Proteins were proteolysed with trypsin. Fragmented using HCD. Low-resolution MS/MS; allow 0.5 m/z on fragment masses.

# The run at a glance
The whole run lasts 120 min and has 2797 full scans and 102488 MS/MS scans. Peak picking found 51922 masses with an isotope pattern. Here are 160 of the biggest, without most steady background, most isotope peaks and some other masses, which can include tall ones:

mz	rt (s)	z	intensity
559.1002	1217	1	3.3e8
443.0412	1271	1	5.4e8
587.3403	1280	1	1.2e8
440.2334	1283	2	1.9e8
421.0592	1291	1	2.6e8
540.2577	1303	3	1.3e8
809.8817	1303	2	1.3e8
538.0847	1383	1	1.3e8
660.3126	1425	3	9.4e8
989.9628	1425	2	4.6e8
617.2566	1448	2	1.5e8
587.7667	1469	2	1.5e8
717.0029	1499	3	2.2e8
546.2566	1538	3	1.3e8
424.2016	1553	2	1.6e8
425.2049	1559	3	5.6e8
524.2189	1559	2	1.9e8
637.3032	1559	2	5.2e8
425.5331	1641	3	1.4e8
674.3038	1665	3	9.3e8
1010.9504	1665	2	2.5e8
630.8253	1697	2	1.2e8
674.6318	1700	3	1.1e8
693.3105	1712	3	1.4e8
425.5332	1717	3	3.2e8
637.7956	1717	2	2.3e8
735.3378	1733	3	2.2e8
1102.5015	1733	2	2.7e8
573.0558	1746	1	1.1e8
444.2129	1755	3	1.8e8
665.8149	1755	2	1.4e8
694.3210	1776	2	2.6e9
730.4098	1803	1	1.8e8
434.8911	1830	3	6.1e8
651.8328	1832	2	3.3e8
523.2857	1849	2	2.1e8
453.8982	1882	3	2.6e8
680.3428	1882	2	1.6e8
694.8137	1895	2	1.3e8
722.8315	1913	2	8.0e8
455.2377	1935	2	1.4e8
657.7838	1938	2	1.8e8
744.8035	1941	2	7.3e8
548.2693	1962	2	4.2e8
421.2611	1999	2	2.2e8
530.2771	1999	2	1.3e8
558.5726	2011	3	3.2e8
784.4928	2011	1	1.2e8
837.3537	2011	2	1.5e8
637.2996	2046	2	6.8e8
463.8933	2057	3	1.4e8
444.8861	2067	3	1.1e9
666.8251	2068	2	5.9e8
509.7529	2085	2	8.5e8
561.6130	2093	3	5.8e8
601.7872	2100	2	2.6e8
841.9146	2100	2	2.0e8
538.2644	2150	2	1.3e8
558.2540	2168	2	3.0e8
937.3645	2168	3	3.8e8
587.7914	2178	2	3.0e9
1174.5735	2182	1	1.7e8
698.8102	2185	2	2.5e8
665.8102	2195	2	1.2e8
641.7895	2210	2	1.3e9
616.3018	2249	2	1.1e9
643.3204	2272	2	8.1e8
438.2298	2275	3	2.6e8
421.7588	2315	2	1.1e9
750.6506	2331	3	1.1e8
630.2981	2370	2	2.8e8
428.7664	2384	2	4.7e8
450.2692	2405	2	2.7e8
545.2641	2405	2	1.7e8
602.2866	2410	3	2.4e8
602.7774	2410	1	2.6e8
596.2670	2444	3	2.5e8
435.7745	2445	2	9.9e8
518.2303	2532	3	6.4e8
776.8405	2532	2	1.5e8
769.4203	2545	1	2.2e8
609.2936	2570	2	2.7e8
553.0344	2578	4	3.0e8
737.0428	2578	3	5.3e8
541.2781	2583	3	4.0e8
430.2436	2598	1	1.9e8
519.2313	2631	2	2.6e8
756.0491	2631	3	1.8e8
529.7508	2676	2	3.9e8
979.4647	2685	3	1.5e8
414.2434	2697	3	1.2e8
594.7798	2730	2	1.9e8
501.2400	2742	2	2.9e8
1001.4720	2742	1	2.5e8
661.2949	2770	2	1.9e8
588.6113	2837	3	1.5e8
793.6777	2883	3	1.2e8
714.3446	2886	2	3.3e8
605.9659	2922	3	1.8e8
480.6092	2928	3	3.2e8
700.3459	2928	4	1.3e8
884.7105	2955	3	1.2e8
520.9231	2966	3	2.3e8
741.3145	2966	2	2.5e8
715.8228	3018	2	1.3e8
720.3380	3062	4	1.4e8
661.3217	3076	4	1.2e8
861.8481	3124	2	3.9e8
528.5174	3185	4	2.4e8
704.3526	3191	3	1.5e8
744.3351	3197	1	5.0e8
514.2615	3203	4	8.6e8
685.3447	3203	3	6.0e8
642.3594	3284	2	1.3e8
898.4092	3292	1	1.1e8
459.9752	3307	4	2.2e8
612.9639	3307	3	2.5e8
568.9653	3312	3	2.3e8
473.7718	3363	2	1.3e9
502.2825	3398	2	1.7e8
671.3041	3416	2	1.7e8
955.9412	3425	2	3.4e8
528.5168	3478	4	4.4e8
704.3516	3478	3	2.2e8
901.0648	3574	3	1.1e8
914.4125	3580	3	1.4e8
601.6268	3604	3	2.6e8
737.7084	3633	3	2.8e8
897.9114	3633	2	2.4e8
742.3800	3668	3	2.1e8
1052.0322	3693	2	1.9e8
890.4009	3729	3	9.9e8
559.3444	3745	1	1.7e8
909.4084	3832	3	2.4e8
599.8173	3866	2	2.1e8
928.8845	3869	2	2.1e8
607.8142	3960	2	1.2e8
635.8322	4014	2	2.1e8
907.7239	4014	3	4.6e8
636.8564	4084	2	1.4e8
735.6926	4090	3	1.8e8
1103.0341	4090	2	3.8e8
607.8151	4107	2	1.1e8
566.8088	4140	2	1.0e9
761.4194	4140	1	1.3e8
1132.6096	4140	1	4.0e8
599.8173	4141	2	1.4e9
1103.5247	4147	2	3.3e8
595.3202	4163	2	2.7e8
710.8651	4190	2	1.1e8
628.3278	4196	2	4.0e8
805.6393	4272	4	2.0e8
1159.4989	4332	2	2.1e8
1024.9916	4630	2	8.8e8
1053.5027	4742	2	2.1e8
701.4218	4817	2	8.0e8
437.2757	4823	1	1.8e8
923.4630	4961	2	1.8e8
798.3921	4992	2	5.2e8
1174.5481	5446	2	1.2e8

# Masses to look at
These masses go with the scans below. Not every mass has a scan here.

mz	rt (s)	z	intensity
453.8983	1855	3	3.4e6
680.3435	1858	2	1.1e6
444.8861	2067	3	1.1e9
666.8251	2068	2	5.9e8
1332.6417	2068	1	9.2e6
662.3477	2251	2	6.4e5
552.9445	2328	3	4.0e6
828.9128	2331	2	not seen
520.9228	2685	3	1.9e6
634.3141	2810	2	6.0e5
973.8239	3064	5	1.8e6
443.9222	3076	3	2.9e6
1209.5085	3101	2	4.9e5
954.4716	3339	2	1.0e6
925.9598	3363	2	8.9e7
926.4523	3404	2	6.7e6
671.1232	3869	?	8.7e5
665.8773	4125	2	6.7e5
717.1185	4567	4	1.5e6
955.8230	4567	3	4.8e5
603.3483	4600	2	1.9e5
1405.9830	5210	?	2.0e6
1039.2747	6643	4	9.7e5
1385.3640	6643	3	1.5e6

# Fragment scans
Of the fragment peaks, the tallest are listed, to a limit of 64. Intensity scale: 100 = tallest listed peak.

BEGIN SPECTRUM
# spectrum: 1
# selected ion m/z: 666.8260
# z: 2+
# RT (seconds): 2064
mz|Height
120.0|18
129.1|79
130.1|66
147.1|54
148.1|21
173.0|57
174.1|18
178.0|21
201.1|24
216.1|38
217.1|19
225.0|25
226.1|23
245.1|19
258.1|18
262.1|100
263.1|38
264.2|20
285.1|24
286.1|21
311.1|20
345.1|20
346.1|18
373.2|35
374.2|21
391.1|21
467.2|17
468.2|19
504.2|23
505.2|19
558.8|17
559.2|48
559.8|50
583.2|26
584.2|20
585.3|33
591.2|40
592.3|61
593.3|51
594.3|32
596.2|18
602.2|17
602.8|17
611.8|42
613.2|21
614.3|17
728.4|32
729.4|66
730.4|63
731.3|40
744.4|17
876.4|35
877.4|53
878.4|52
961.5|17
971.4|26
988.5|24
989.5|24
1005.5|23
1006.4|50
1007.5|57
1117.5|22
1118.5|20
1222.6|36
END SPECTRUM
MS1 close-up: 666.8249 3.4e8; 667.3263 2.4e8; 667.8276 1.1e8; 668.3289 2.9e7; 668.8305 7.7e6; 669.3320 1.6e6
Matches: {"LSQEFHSLEDK": "90%", "ESKTREYYEK": "5%"}
More than one peptide fits the precursor and some of the fragments.
Interpreted peaks (best match): 262.1 y2; 129.1 y1-H2O; 173.0 a2; 147.1 y1; 591.2 y5; 728.4 y6; 201.1 b2; 504.2 y4; 391.1 y3; 311.1 b3-H2O; 245.1 y2-NH3; 120.0 imm(F)

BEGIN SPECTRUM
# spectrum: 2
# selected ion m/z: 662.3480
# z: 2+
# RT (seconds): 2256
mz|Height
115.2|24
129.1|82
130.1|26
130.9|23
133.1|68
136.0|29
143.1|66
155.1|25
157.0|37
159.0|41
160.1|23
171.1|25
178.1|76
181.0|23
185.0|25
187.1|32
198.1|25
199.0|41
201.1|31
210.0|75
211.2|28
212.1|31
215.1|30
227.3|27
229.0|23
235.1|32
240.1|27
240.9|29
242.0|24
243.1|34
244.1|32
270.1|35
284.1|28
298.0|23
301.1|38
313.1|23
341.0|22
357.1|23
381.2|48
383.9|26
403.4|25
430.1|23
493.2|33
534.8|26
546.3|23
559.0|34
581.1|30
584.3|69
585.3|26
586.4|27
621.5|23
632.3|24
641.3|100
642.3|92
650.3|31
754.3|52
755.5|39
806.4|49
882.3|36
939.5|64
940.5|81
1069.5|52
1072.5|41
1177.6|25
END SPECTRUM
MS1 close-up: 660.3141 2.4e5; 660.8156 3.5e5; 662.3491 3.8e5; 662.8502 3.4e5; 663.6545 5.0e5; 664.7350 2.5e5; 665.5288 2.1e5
Matches: {"AALEGGALGPGEGPK": "99%"}
Interpreted peaks: 641.3 y7; 129.1 y1-H2O; 584.3 y6; 143.1 b2; 939.5 y11; 754.3 y8; 301.1 y3; 882.3 y10; 284.1 y3-NH3; 585.3 y6 iso1; 534.8 y12^2; 1177.6 b14; 115.2 a2; 430.1 y4; 357.1 a4

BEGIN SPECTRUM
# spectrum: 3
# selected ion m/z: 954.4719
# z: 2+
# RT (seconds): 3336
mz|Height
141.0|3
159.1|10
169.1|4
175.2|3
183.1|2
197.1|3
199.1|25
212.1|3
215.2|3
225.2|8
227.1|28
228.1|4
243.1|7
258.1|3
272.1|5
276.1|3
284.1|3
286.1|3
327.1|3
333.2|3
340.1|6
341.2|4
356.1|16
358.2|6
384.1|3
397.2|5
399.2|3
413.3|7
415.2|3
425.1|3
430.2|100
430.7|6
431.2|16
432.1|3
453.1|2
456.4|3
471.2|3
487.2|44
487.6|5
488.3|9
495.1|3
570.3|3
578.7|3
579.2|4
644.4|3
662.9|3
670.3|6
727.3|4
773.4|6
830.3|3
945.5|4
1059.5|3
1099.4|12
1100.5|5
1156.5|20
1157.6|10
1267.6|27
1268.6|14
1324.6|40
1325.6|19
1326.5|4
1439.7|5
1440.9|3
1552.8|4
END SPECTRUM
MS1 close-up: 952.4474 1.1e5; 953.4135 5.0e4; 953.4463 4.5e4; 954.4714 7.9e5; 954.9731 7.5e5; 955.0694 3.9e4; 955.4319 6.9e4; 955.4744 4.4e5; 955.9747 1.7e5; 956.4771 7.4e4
Matches: {"LLELDPAPND(cam)EVDPGTR": "55%", "LLELDPAPNDE(cam)VDPGTR": "20%", "something unlisted": "25%"}
Localization is not certain.
Interpreted peaks (best match): 430.2 y4; 1324.6 y12; 227.1 b2; 199.1 a2; 1156.5 y10; 1325.6 y12 iso1; 356.1 b3; 1157.6 y10 iso1; 413.3 y4-NH3; 773.4 y7; 1439.7 y13; 1552.8 y14; 578.7 y10^2; 175.2 y1; 1059.5 y9; 258.1 y2-H2O; 276.1 y2; 644.4 y6; 662.9 y12^2; 1440.9 y13 iso1; 333.2 y3

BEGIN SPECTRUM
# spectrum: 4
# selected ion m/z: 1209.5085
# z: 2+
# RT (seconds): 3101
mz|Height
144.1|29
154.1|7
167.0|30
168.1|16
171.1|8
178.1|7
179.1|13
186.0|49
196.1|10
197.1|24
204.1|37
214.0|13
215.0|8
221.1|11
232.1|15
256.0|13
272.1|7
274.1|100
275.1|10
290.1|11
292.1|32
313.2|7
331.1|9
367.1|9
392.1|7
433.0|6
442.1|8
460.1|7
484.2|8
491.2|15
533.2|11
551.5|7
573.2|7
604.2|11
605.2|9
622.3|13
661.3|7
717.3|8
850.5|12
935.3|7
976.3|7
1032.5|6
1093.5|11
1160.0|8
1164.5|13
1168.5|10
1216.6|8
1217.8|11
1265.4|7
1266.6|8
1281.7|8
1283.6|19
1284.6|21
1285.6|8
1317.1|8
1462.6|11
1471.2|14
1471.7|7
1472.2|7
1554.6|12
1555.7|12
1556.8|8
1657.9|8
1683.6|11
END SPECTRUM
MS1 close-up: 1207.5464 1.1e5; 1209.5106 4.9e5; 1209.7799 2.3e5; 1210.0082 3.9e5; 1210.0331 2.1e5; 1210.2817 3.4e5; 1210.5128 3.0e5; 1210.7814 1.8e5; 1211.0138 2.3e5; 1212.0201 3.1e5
Matches: {"SGFSDGAIEC(cam)ETAENTEEC(cam)IAK": "99%"}
Interpreted peaks: 274.1 b3-H2O; 292.1 b3; 491.2 y4; 1164.5 y10; 622.3 b7; 850.5 y7; 1555.7 y13 iso1; 1554.6 y13; 604.2 b7-H2O; 1683.6 y14; 1093.5 y9; 533.2 b6-H2O; 331.1 y3; 717.3 b8-H2O; 313.2 y3-H2O

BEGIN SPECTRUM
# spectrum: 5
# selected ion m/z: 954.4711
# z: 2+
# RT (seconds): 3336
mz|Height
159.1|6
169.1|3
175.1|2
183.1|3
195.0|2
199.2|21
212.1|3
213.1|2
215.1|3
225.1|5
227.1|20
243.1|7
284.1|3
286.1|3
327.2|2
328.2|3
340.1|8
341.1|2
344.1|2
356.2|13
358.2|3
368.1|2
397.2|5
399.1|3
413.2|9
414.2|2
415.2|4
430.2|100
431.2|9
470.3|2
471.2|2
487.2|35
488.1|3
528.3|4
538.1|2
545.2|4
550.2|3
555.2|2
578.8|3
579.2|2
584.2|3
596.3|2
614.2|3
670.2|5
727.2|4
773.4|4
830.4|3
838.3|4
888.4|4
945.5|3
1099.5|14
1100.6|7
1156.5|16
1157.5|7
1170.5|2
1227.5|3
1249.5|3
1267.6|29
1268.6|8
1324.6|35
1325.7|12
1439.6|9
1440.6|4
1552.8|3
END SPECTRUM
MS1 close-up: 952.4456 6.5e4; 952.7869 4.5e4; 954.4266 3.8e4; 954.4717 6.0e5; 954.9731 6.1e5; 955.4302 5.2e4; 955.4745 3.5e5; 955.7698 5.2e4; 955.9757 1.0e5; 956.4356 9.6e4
Matches: {"LLELDPAPND(cam)EVDPGTR": "45%", "LLELDPAPNDE(cam)VDPGTR": "25%", "something unlisted": "30%"}
Localization is not certain.
Interpreted peaks (best match): 430.2 y4; 1324.6 y12; 199.2 a2; 227.1 b2; 1156.5 y10; 356.2 b3; 1325.7 y12 iso1; 413.2 y4-NH3; 431.2 y4 iso1; 1439.6 y13; 1157.5 y10 iso1; 773.4 y7; 1440.6 y13 iso1; 545.2 y5; 528.3 y5-NH3; 1227.5 y11; 614.2 y11^2; 328.2 a3; 1552.8 y14; 578.8 y10^2; 584.2 b5; 175.1 y1; 414.2 y4-NH3 iso1

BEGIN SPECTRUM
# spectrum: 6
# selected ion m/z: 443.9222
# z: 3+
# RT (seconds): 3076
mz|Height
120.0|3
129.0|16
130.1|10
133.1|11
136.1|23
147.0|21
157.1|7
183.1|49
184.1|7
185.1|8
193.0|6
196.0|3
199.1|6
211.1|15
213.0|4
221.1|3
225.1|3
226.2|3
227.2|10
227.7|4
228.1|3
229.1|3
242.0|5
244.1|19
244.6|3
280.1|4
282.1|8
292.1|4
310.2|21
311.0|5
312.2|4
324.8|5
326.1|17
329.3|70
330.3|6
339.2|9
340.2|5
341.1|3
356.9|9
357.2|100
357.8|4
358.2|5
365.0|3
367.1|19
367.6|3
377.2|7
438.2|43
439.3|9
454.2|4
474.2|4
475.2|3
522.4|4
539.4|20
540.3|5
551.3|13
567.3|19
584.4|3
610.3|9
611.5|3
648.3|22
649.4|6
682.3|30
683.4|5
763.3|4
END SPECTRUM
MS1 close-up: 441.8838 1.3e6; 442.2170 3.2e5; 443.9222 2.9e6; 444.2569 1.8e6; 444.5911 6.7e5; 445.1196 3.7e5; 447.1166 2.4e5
Matches: {"RSIPLDPIAGYK": "99%"}
Interpreted peaks: 357.2 b3; 329.3 a3; 438.2 y4; 682.3 b6; 136.1 imm(Y); 648.3 y6; 310.2 y2; 147.0 y1; 244.1 b2; 567.3 b5; 367.1 y3; 129.0 a1 or y1-H2O; 551.3 y5; 227.2 b2-NH3; 439.3 y4 iso1; 339.2 b3-H2O; 649.4 y6 iso1; 683.4 b6 iso1; 324.8 y6^2; 454.2 b4; 763.3 y7; 292.1 y2-H2O

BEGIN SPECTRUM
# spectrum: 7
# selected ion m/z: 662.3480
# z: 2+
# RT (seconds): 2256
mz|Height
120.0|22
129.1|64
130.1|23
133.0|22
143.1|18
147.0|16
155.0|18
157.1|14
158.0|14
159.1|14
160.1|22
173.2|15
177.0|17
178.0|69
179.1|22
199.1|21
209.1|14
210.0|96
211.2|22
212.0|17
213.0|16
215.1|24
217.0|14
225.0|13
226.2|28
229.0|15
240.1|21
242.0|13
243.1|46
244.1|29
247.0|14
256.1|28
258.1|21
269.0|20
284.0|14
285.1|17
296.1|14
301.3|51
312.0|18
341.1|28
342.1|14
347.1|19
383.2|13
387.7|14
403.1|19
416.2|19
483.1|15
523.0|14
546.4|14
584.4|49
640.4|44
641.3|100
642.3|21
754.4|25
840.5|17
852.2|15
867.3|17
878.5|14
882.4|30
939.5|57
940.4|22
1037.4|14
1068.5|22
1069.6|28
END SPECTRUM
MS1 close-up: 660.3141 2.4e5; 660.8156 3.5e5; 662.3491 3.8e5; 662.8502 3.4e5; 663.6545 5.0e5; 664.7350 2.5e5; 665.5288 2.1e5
The same precursor as scan 2 and at about the same time. Recurring here: scan 2's b2, y3, y6, y7, y8, y10 and y11.
Matches: {"AALEGGALGPGEGPK": "99%"}
Interpreted peaks: 641.3 y7; 129.1 y1-H2O; 939.5 y11; 301.3 y3; 584.4 y6; 882.4 y10; 256.1 b3; 226.2 y2-H2O; 754.4 y8; 1068.5 y12; 940.4 y11 iso1; 642.3 y7 iso1; 143.1 b2; 147.0 y1

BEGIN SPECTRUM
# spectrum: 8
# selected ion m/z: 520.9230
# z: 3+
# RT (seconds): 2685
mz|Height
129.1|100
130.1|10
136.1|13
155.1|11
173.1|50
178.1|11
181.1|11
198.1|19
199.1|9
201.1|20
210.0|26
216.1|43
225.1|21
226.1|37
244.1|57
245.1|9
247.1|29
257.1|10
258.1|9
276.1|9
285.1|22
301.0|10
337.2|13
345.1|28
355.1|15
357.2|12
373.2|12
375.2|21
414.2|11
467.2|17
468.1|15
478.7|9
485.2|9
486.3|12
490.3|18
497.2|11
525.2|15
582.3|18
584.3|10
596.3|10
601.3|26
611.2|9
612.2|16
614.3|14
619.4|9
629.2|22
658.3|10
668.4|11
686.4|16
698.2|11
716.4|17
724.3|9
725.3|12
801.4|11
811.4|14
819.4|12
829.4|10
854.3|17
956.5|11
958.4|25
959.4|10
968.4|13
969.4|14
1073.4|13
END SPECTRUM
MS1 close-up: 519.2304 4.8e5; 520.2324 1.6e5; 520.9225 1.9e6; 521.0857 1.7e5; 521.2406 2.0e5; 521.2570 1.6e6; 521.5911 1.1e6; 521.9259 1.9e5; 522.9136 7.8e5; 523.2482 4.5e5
Relative to scan 1, the neutral mass is about 228.11 Da heavier. Recurring here: that scan's b2. Shifted by that mass: scan 1's y1 to 375.2 (y3 here), y2 to 490.3 (y4 here), y3 to 619.4 (y5 here), y5 to 819.4 (y7 here), y6 to 956.5 (y8 here).
Matches: {"LSQEFHSLEDKLD": "99%"}
Interpreted peaks: 173.1 a2; 247.1 y2; 601.3 y5-H2O; 375.2 y3; 201.1 b2; 490.3 y4; 357.2 y3-H2O; 819.4 y7; 956.5 y8; 829.4 b7; 724.3 y12^2 or b6-H2O; 478.7 y8^2; 619.4 y5

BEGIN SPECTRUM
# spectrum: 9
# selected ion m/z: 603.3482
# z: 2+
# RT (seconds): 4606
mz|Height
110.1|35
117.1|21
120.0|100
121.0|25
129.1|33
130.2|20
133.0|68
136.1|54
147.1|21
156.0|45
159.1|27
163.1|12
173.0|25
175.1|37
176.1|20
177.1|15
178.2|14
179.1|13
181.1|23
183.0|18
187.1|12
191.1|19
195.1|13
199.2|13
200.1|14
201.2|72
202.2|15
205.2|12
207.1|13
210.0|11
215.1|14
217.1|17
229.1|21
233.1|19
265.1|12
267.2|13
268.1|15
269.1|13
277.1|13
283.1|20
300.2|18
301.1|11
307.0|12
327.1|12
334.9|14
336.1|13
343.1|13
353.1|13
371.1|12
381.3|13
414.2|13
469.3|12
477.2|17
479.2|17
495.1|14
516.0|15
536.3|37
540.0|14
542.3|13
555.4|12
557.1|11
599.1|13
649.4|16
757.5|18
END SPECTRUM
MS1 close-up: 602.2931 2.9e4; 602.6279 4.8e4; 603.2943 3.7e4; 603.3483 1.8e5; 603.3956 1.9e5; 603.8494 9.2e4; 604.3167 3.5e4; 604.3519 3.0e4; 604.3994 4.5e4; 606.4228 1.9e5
Matches: {"DIASGLIGPLIH": "99%"}
Interpreted peaks: 201.2 a2; 156.0 y1; 536.3 y5; 110.1 imm(H); 229.1 b2; 300.2 b3; 479.2 y4; 649.4 y6; 557.1 b6

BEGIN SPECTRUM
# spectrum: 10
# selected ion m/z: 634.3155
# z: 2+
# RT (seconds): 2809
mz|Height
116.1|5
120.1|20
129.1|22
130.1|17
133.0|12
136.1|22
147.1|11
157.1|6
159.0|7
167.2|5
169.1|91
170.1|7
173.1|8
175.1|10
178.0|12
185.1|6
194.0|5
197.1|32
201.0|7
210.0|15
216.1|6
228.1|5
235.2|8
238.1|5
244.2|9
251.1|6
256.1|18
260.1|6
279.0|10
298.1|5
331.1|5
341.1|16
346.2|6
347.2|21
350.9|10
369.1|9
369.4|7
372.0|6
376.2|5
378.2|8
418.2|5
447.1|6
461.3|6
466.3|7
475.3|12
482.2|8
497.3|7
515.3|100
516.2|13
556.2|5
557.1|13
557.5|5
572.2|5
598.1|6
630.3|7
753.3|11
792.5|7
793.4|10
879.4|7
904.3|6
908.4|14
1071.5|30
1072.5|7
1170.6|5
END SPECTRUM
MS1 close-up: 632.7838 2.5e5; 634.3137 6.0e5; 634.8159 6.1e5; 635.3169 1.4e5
Matches: {"PVYDYDPASLK": "99%"}
Interpreted peaks: 515.3 y5; 169.1 a2; 197.1 b2; 1071.5 y9; 136.1 imm(Y); 129.1 y1-H2O; 347.2 y3; 908.4 y8; 516.2 y5 iso1; 475.3 b4; 147.1 y1; 753.3 b6; 793.4 y7; 1072.5 y9 iso1; 497.3 y5-H2O; 630.3 y6; 260.1 y2; 1170.6 y10; 418.2 y4

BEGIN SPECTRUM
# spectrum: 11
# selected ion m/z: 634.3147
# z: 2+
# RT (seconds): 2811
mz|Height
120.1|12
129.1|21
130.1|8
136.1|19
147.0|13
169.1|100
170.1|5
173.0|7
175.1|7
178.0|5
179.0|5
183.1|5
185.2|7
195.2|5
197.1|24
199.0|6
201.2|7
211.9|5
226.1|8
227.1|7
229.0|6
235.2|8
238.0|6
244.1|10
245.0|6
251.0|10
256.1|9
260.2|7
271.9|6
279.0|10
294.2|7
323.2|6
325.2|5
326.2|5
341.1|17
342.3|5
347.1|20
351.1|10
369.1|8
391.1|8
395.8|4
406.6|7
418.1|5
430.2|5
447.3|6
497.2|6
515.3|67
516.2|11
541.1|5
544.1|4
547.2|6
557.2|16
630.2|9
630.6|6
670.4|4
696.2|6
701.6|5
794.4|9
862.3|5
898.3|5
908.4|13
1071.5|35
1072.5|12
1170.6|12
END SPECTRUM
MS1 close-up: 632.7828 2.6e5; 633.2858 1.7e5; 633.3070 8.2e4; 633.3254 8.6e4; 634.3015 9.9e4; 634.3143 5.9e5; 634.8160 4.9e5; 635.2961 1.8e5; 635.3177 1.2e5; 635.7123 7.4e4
Same precursor as scan 10 and at about the same time. Recurring here: that scan's y2, y3, y4, y5, y6, y8, y9 and y10.
Matches: {"PVYDYDPASLK": "99%"}
Interpreted peaks: 169.1 a2; 515.3 y5; 1071.5 y9; 197.1 b2; 129.1 y1-H2O; 347.1 y3; 136.1 imm(Y); 147.0 y1; 908.4 y8; 1170.6 y10; 1072.5 y9 iso1; 516.2 y5 iso1; 630.2 y6; 260.2 y2; 447.3 a4; 497.2 y5-H2O; 418.1 y4

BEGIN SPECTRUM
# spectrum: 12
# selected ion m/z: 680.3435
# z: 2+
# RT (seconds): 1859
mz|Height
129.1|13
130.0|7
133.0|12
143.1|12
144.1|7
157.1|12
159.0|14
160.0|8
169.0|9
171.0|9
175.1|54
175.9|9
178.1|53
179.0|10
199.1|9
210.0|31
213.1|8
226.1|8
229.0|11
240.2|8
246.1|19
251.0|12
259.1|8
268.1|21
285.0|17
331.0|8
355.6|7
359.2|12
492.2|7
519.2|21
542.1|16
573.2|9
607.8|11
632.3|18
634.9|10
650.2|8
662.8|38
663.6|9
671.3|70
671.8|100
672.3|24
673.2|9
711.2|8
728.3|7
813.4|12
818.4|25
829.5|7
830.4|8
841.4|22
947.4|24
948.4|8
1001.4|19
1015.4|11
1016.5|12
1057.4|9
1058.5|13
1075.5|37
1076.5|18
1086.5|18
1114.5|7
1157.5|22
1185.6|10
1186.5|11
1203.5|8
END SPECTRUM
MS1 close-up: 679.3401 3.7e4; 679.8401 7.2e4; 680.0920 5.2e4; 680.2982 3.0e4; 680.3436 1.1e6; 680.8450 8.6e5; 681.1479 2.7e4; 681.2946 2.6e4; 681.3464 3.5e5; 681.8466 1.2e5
Matches: {"QRQEE(cam)LC(cam)LAR": "90%"}
Interpreted peaks: 671.3 prec-H2O^2; 175.1 y1; 1075.5 y8; 818.4 y6; 947.4 y7; 1157.5 a9; 841.4 b6; 268.1 b2-NH3; 519.2 y4; 1001.4 b7; 246.1 y2; 632.3 y5; 1086.5 a8; 1076.5 y8 iso1; 285.0 b2; 542.1 b4; 1058.5 y8-NH3; 359.2 y3; 813.4 a6; 157.1 y1-H2O; 1185.6 b9; 1057.4 y8-H2O; 711.2 b5-NH3; 948.4 y7 iso1; 728.3 b5; 1114.5 b8; 355.6 b5-H2O^2; 492.2 b7-H2O^2

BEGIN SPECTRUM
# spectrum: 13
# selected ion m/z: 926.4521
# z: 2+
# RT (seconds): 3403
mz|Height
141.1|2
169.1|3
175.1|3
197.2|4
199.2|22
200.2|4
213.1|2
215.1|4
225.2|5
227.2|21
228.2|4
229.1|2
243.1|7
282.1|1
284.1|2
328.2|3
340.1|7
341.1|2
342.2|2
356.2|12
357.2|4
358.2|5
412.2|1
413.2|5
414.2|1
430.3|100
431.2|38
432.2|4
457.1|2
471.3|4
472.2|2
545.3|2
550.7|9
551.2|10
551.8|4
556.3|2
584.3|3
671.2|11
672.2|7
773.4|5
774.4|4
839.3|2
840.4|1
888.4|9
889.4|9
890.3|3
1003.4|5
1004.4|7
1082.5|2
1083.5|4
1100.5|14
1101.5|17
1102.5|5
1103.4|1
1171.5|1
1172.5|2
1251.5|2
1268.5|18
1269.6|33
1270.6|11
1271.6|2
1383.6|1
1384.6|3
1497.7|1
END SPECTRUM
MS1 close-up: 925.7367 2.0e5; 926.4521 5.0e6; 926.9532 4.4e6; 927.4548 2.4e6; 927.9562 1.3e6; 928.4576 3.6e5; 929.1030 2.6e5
Matches: {"LLELDPAPN(deam)DEVDPGTR": "90%"}
Interpreted peaks: 430.3 y4; 431.2 y4 iso1; 199.2 a2; 227.2 b2; 1268.5 y12; 1100.5 y10; 356.2 b3; 551.2 y10^2; 888.4 y8; 413.2 y4-NH3; 1003.4 y9; 773.4 y7; 357.2 b3 iso1; 1083.5 y10-NH3; 328.2 a3; 175.1 y1; 584.3 b5; 1082.5 y10-H2O; 1251.5 y12-NH3; 545.3 y5; 414.2 y4-NH3 iso1; 412.2 y4-H2O

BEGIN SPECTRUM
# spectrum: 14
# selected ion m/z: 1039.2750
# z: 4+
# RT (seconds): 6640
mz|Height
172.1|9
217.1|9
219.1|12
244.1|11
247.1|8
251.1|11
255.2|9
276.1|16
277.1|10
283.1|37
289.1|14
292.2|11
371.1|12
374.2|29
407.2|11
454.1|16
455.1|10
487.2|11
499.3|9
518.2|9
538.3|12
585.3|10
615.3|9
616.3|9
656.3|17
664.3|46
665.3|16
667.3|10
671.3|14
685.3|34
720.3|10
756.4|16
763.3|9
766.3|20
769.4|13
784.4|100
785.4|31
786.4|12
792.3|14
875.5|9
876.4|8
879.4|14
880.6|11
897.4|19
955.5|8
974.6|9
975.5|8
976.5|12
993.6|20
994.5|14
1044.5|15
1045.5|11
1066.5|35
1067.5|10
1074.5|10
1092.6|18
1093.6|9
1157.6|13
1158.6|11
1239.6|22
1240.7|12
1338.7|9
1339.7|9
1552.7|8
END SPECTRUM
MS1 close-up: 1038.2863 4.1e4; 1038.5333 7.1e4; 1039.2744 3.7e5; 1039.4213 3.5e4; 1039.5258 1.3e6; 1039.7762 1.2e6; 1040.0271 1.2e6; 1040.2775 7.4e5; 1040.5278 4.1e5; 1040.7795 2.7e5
Matches: {"LHTDAFVPGQPFELQFLVLENEYQVFVNSKPIC(cam)QF": "90%"}
Interpreted peaks: 784.4 b7; 664.3 y5; 1066.5 b10; 685.3 b6; 785.4 b7 iso1; 1239.6 y10; 993.6 y8; 766.3 b7-H2O; 1092.6 y9; 656.3 b12^2; 665.3 y5 iso1; 454.1 y3; 756.4 a7; 276.1 y2-H2O; 994.5 y8 iso1; 792.3 y6; 879.4 y7; 976.5 y8-NH3; 538.3 b5; 1240.7 y10 iso1; 251.1 b2; 667.3 b6-H2O; 1067.5 b10 iso1; 720.3 b13^2; 1074.5 y9-H2O; 1093.6 y9 iso1; 1339.7 y11 iso1; 1338.7 y11; 1552.7 b14

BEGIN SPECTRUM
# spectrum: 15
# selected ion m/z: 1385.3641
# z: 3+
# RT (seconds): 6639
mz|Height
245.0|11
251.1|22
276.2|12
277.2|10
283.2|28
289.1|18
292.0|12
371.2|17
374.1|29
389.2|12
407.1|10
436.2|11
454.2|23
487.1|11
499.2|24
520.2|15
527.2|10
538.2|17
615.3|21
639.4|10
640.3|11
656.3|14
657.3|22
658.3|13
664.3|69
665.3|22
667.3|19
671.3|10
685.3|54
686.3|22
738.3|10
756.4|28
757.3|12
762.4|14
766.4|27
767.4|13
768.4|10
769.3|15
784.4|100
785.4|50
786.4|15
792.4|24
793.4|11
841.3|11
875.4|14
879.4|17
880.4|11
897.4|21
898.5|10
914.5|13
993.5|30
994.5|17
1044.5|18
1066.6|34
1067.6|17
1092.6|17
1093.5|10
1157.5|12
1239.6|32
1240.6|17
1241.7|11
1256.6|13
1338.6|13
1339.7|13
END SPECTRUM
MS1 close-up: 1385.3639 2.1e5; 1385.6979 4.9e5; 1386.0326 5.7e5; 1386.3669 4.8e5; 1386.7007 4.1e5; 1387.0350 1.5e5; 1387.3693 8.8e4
The same neutral mass as scan 14, at another charge and at about the same time. Recurring here: that scan's y3, y5, y6, y7, y8, y9, y10 and y11.
Matches: {"LHTDAFVPGQPFELQFLVLENEYQVFVNSKPIC(cam)QF": "99%"}
Interpreted peaks: 784.4 b7; 664.3 y5; 685.3 b6; 785.4 b7 iso1; 1066.6 b10; 1239.6 y10; 993.5 y8; 756.4 a7; 766.4 b7-H2O; 792.4 y6; 454.2 y3; 657.3 a6; 251.1 b2; 665.3 y5 iso1; 686.3 b6 iso1; 667.3 b6-H2O; 1067.6 b10 iso1; 1240.6 y10 iso1; 879.4 y7; 538.2 b5; 1092.6 y9; 994.5 y8 iso1; 1339.7 y11 iso1; 914.5 b16^2; 767.4 b7-H2O iso1; 1338.6 y11; 276.2 y2-H2O; 436.2 y3-H2O; 880.4 y7 iso1; 793.4 y6 iso1; 1093.5 y9 iso1

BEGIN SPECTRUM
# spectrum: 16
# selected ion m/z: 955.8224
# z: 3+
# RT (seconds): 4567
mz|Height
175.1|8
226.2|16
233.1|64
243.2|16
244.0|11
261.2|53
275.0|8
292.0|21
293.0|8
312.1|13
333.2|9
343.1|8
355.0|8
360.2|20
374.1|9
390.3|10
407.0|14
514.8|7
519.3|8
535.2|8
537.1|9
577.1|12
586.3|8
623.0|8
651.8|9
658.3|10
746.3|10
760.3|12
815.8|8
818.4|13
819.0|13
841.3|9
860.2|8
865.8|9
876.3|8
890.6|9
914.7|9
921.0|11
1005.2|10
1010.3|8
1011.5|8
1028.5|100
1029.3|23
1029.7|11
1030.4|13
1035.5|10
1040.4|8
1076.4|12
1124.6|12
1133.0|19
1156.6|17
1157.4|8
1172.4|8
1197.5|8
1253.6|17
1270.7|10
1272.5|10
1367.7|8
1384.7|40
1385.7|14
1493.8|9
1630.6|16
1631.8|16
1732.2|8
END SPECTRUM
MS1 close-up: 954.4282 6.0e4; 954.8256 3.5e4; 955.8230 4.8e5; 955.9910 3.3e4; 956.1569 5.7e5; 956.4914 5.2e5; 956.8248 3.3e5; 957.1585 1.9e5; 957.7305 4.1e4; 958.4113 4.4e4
Matches: {"FLVLENEYQVFVNNKPIC(cam)QFAHR": "99%"}
Interpreted peaks: 1028.5 y8; 233.1 a2; 261.2 b2; 1384.7 y11; 1029.3 y8 iso1; 360.2 b3; 1133.0 y18^2; 1253.6 y20^2 or y10-NH3; 1156.6 y9; 1385.7 y11 iso1; 818.4 y6; 312.1 y2; 1270.7 y10; 658.3 y5; 865.8 y14^2; 1197.5 y19^2; 815.8 y13^2; 175.1 y1; 1157.4 y9 iso1; 1367.7 y11-NH3; 343.1 b3-NH3; 514.8 y8^2

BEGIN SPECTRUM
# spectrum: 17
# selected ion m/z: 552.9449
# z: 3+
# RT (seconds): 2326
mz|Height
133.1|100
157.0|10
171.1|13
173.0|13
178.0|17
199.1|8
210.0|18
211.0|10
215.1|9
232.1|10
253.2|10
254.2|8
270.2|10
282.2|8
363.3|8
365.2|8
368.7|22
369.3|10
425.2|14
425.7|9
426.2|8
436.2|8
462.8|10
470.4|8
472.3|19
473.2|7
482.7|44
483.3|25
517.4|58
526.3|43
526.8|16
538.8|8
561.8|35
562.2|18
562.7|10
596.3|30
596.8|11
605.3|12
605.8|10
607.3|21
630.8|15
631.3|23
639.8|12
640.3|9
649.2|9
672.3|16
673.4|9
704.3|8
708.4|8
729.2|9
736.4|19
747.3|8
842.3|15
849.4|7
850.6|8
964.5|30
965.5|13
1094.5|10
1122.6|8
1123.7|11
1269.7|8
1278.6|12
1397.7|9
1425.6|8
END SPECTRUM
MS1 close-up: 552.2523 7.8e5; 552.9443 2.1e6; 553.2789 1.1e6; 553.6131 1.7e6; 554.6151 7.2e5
Matches: {"IRISHELDSASSEVN": "99%"}
Interpreted peaks: 133.1 y1; 517.4 b9-H2O^2; 482.7 b8^2; 526.3 b9^2; 561.8 b10^2; 964.5 b8; 596.3 b11-H2O^2; 368.7 b6^2; 607.3 b5; 736.4 b6; 425.2 b7^2; 965.5 b8 iso1; 1278.6 b12-H2O; 639.8 b12-H2O^2; 605.3 b11^2; 253.2 b2-NH3; 232.1 y2; 270.2 b2; 215.1 y2-NH3; 649.2 b12^2; 365.2 b3-H2O; 708.4 a6; 470.4 b4; 704.3 b13-H2O^2; 1122.6 b10; 1425.6 b13; 849.4 b7

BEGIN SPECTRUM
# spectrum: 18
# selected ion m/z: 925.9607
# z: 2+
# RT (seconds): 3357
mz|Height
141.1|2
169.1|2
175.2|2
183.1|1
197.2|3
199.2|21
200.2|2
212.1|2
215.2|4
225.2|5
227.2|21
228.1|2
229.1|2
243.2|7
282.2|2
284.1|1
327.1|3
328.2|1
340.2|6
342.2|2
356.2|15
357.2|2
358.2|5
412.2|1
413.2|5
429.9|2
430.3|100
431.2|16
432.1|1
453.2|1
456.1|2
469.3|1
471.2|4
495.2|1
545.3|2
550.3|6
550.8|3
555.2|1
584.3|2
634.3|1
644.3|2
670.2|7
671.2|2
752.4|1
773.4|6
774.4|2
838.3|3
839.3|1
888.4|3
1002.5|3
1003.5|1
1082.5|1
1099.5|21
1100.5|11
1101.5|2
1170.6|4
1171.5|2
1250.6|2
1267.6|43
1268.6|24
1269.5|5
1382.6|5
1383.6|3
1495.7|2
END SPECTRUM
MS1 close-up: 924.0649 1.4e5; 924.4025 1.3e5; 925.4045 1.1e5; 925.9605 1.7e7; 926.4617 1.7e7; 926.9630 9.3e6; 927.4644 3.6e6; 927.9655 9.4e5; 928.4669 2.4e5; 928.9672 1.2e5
Against scan 13, the neutral mass is about 0.98 Da lighter. Shared peaks include scan 13's b2, b3, b5, y1, y4, y5, y7 and y8.
Matches: {"LLELDPAPNDEVDPGTR": "99%"}
Interpreted peaks: 430.3 y4; 1267.6 y12; 1268.6 y12 iso1; 227.2 b2; 1099.5 y10; 199.2 a2; 431.2 y4 iso1; 356.2 b3; 1100.5 y10 iso1; 550.3 y10^2; 773.4 y7; 1382.6 y13; 413.2 y4-NH3; 1170.6 y11; 1383.6 y13 iso1; 888.4 y8; 1002.5 y9; 584.3 b5; 175.2 y1; 774.4 y7 iso1; 545.3 y5; 644.3 y6; 357.2 b3 iso1; 1171.5 y11 iso1; 469.3 b4; 1003.5 y9 iso1; 752.4 b7

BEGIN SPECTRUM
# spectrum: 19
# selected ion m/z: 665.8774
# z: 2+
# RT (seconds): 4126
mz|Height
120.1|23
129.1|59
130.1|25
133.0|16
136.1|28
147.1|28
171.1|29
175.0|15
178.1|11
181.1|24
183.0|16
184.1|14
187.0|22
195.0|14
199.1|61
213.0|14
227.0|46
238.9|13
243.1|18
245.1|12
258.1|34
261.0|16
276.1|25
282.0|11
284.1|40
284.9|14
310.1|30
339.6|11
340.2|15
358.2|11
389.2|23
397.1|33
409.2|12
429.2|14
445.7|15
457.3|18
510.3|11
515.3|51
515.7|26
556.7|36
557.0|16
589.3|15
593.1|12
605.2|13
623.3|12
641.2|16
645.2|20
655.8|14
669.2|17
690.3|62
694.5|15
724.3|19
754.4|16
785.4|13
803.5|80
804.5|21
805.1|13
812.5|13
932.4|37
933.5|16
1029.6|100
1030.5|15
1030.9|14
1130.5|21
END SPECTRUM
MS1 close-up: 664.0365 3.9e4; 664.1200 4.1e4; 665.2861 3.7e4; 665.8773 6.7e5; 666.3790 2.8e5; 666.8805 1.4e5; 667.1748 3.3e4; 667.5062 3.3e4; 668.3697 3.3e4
Matches: {"LSTPELTSLLEK": "99%"}
Interpreted peaks: 1029.6 y9; 803.5 y7; 690.3 y6; 129.1 y1-H2O; 515.3 y9^2; 284.1 b3-H2O; 932.4 y8; 258.1 y2-H2O; 147.1 y1; 276.1 y2; 389.2 y3; 804.5 y7 iso1; 1130.5 y10; 724.3 b7-H2O; 183.0 b2-H2O; 933.5 y8 iso1; 641.2 b6; 589.3 y5; 1030.5 y9 iso1; 785.4 y7-H2O; 623.3 b6-H2O; 510.3 b5-H2O

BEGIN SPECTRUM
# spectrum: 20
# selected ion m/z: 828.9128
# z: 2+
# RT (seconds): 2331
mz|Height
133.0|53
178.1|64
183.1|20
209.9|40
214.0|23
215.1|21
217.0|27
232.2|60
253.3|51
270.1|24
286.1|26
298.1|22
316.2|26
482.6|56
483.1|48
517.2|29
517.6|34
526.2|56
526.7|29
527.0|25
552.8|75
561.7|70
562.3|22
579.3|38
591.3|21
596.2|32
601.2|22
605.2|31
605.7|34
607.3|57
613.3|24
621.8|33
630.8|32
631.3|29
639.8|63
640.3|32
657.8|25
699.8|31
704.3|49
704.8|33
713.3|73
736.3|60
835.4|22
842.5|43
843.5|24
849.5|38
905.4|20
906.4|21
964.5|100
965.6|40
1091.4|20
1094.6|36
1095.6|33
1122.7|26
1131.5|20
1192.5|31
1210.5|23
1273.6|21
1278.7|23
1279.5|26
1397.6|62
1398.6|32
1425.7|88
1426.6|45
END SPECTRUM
Same neutral mass as scan 17, in a different charge state and at about the same time. The peaks in common include scan 17's b6, b7, b8, b10, b11^2, b13, y1 and y2.
Matches: {"IRISHELDSASSEVN": "99%"}
Interpreted peaks: 964.5 b8; 1425.7 b13; 713.3 b13^2; 736.3 b6; 232.2 y2; 607.3 b5; 133.0 y1; 1426.6 b13 iso1; 965.6 b8 iso1; 849.5 b7; 605.2 b11^2; 517.2 y5-H2O; 1122.7 b10; 270.1 b2; 1278.7 b12-H2O

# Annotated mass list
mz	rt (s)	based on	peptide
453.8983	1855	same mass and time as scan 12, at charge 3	QRQEE(cam)LC(cam)LAR
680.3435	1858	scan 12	QRQEE(cam)LC(cam)LAR
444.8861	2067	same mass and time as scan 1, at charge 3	LSQEFHSLEDK
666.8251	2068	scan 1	LSQEFHSLEDK
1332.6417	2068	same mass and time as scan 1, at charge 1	LSQEFHSLEDK
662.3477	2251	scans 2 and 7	AALEGGALGPGEGPK
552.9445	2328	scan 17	IRISHELDSASSEVN
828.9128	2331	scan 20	IRISHELDSASSEVN
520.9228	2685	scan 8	LSQEFHSLEDKLD
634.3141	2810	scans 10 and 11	PVYDYDPASLK
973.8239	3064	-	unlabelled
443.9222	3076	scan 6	RSIPLDPIAGYK
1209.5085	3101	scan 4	SGFSDGAIEC(cam)ETAENTEEC(cam)IAK
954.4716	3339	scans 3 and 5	LLELDPAPND(cam)EVDPGTR (uncertain)
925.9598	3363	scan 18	LLELDPAPNDEVDPGTR
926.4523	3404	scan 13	LLELDPAPN(deam)DEVDPGTR
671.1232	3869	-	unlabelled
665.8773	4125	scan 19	LSTPELTSLLEK
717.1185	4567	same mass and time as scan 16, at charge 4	FLVLENEYQVFVNNKPIC(cam)QFAHR
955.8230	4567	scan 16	FLVLENEYQVFVNNKPIC(cam)QFAHR
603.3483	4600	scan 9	DIASGLIGPLIH
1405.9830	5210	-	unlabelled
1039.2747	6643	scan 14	LHTDAFVPGQPFELQFLVLENEYQVFVNSKPIC(cam)QF
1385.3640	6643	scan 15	LHTDAFVPGQPFELQFLVLENEYQVFVNSKPIC(cam)QF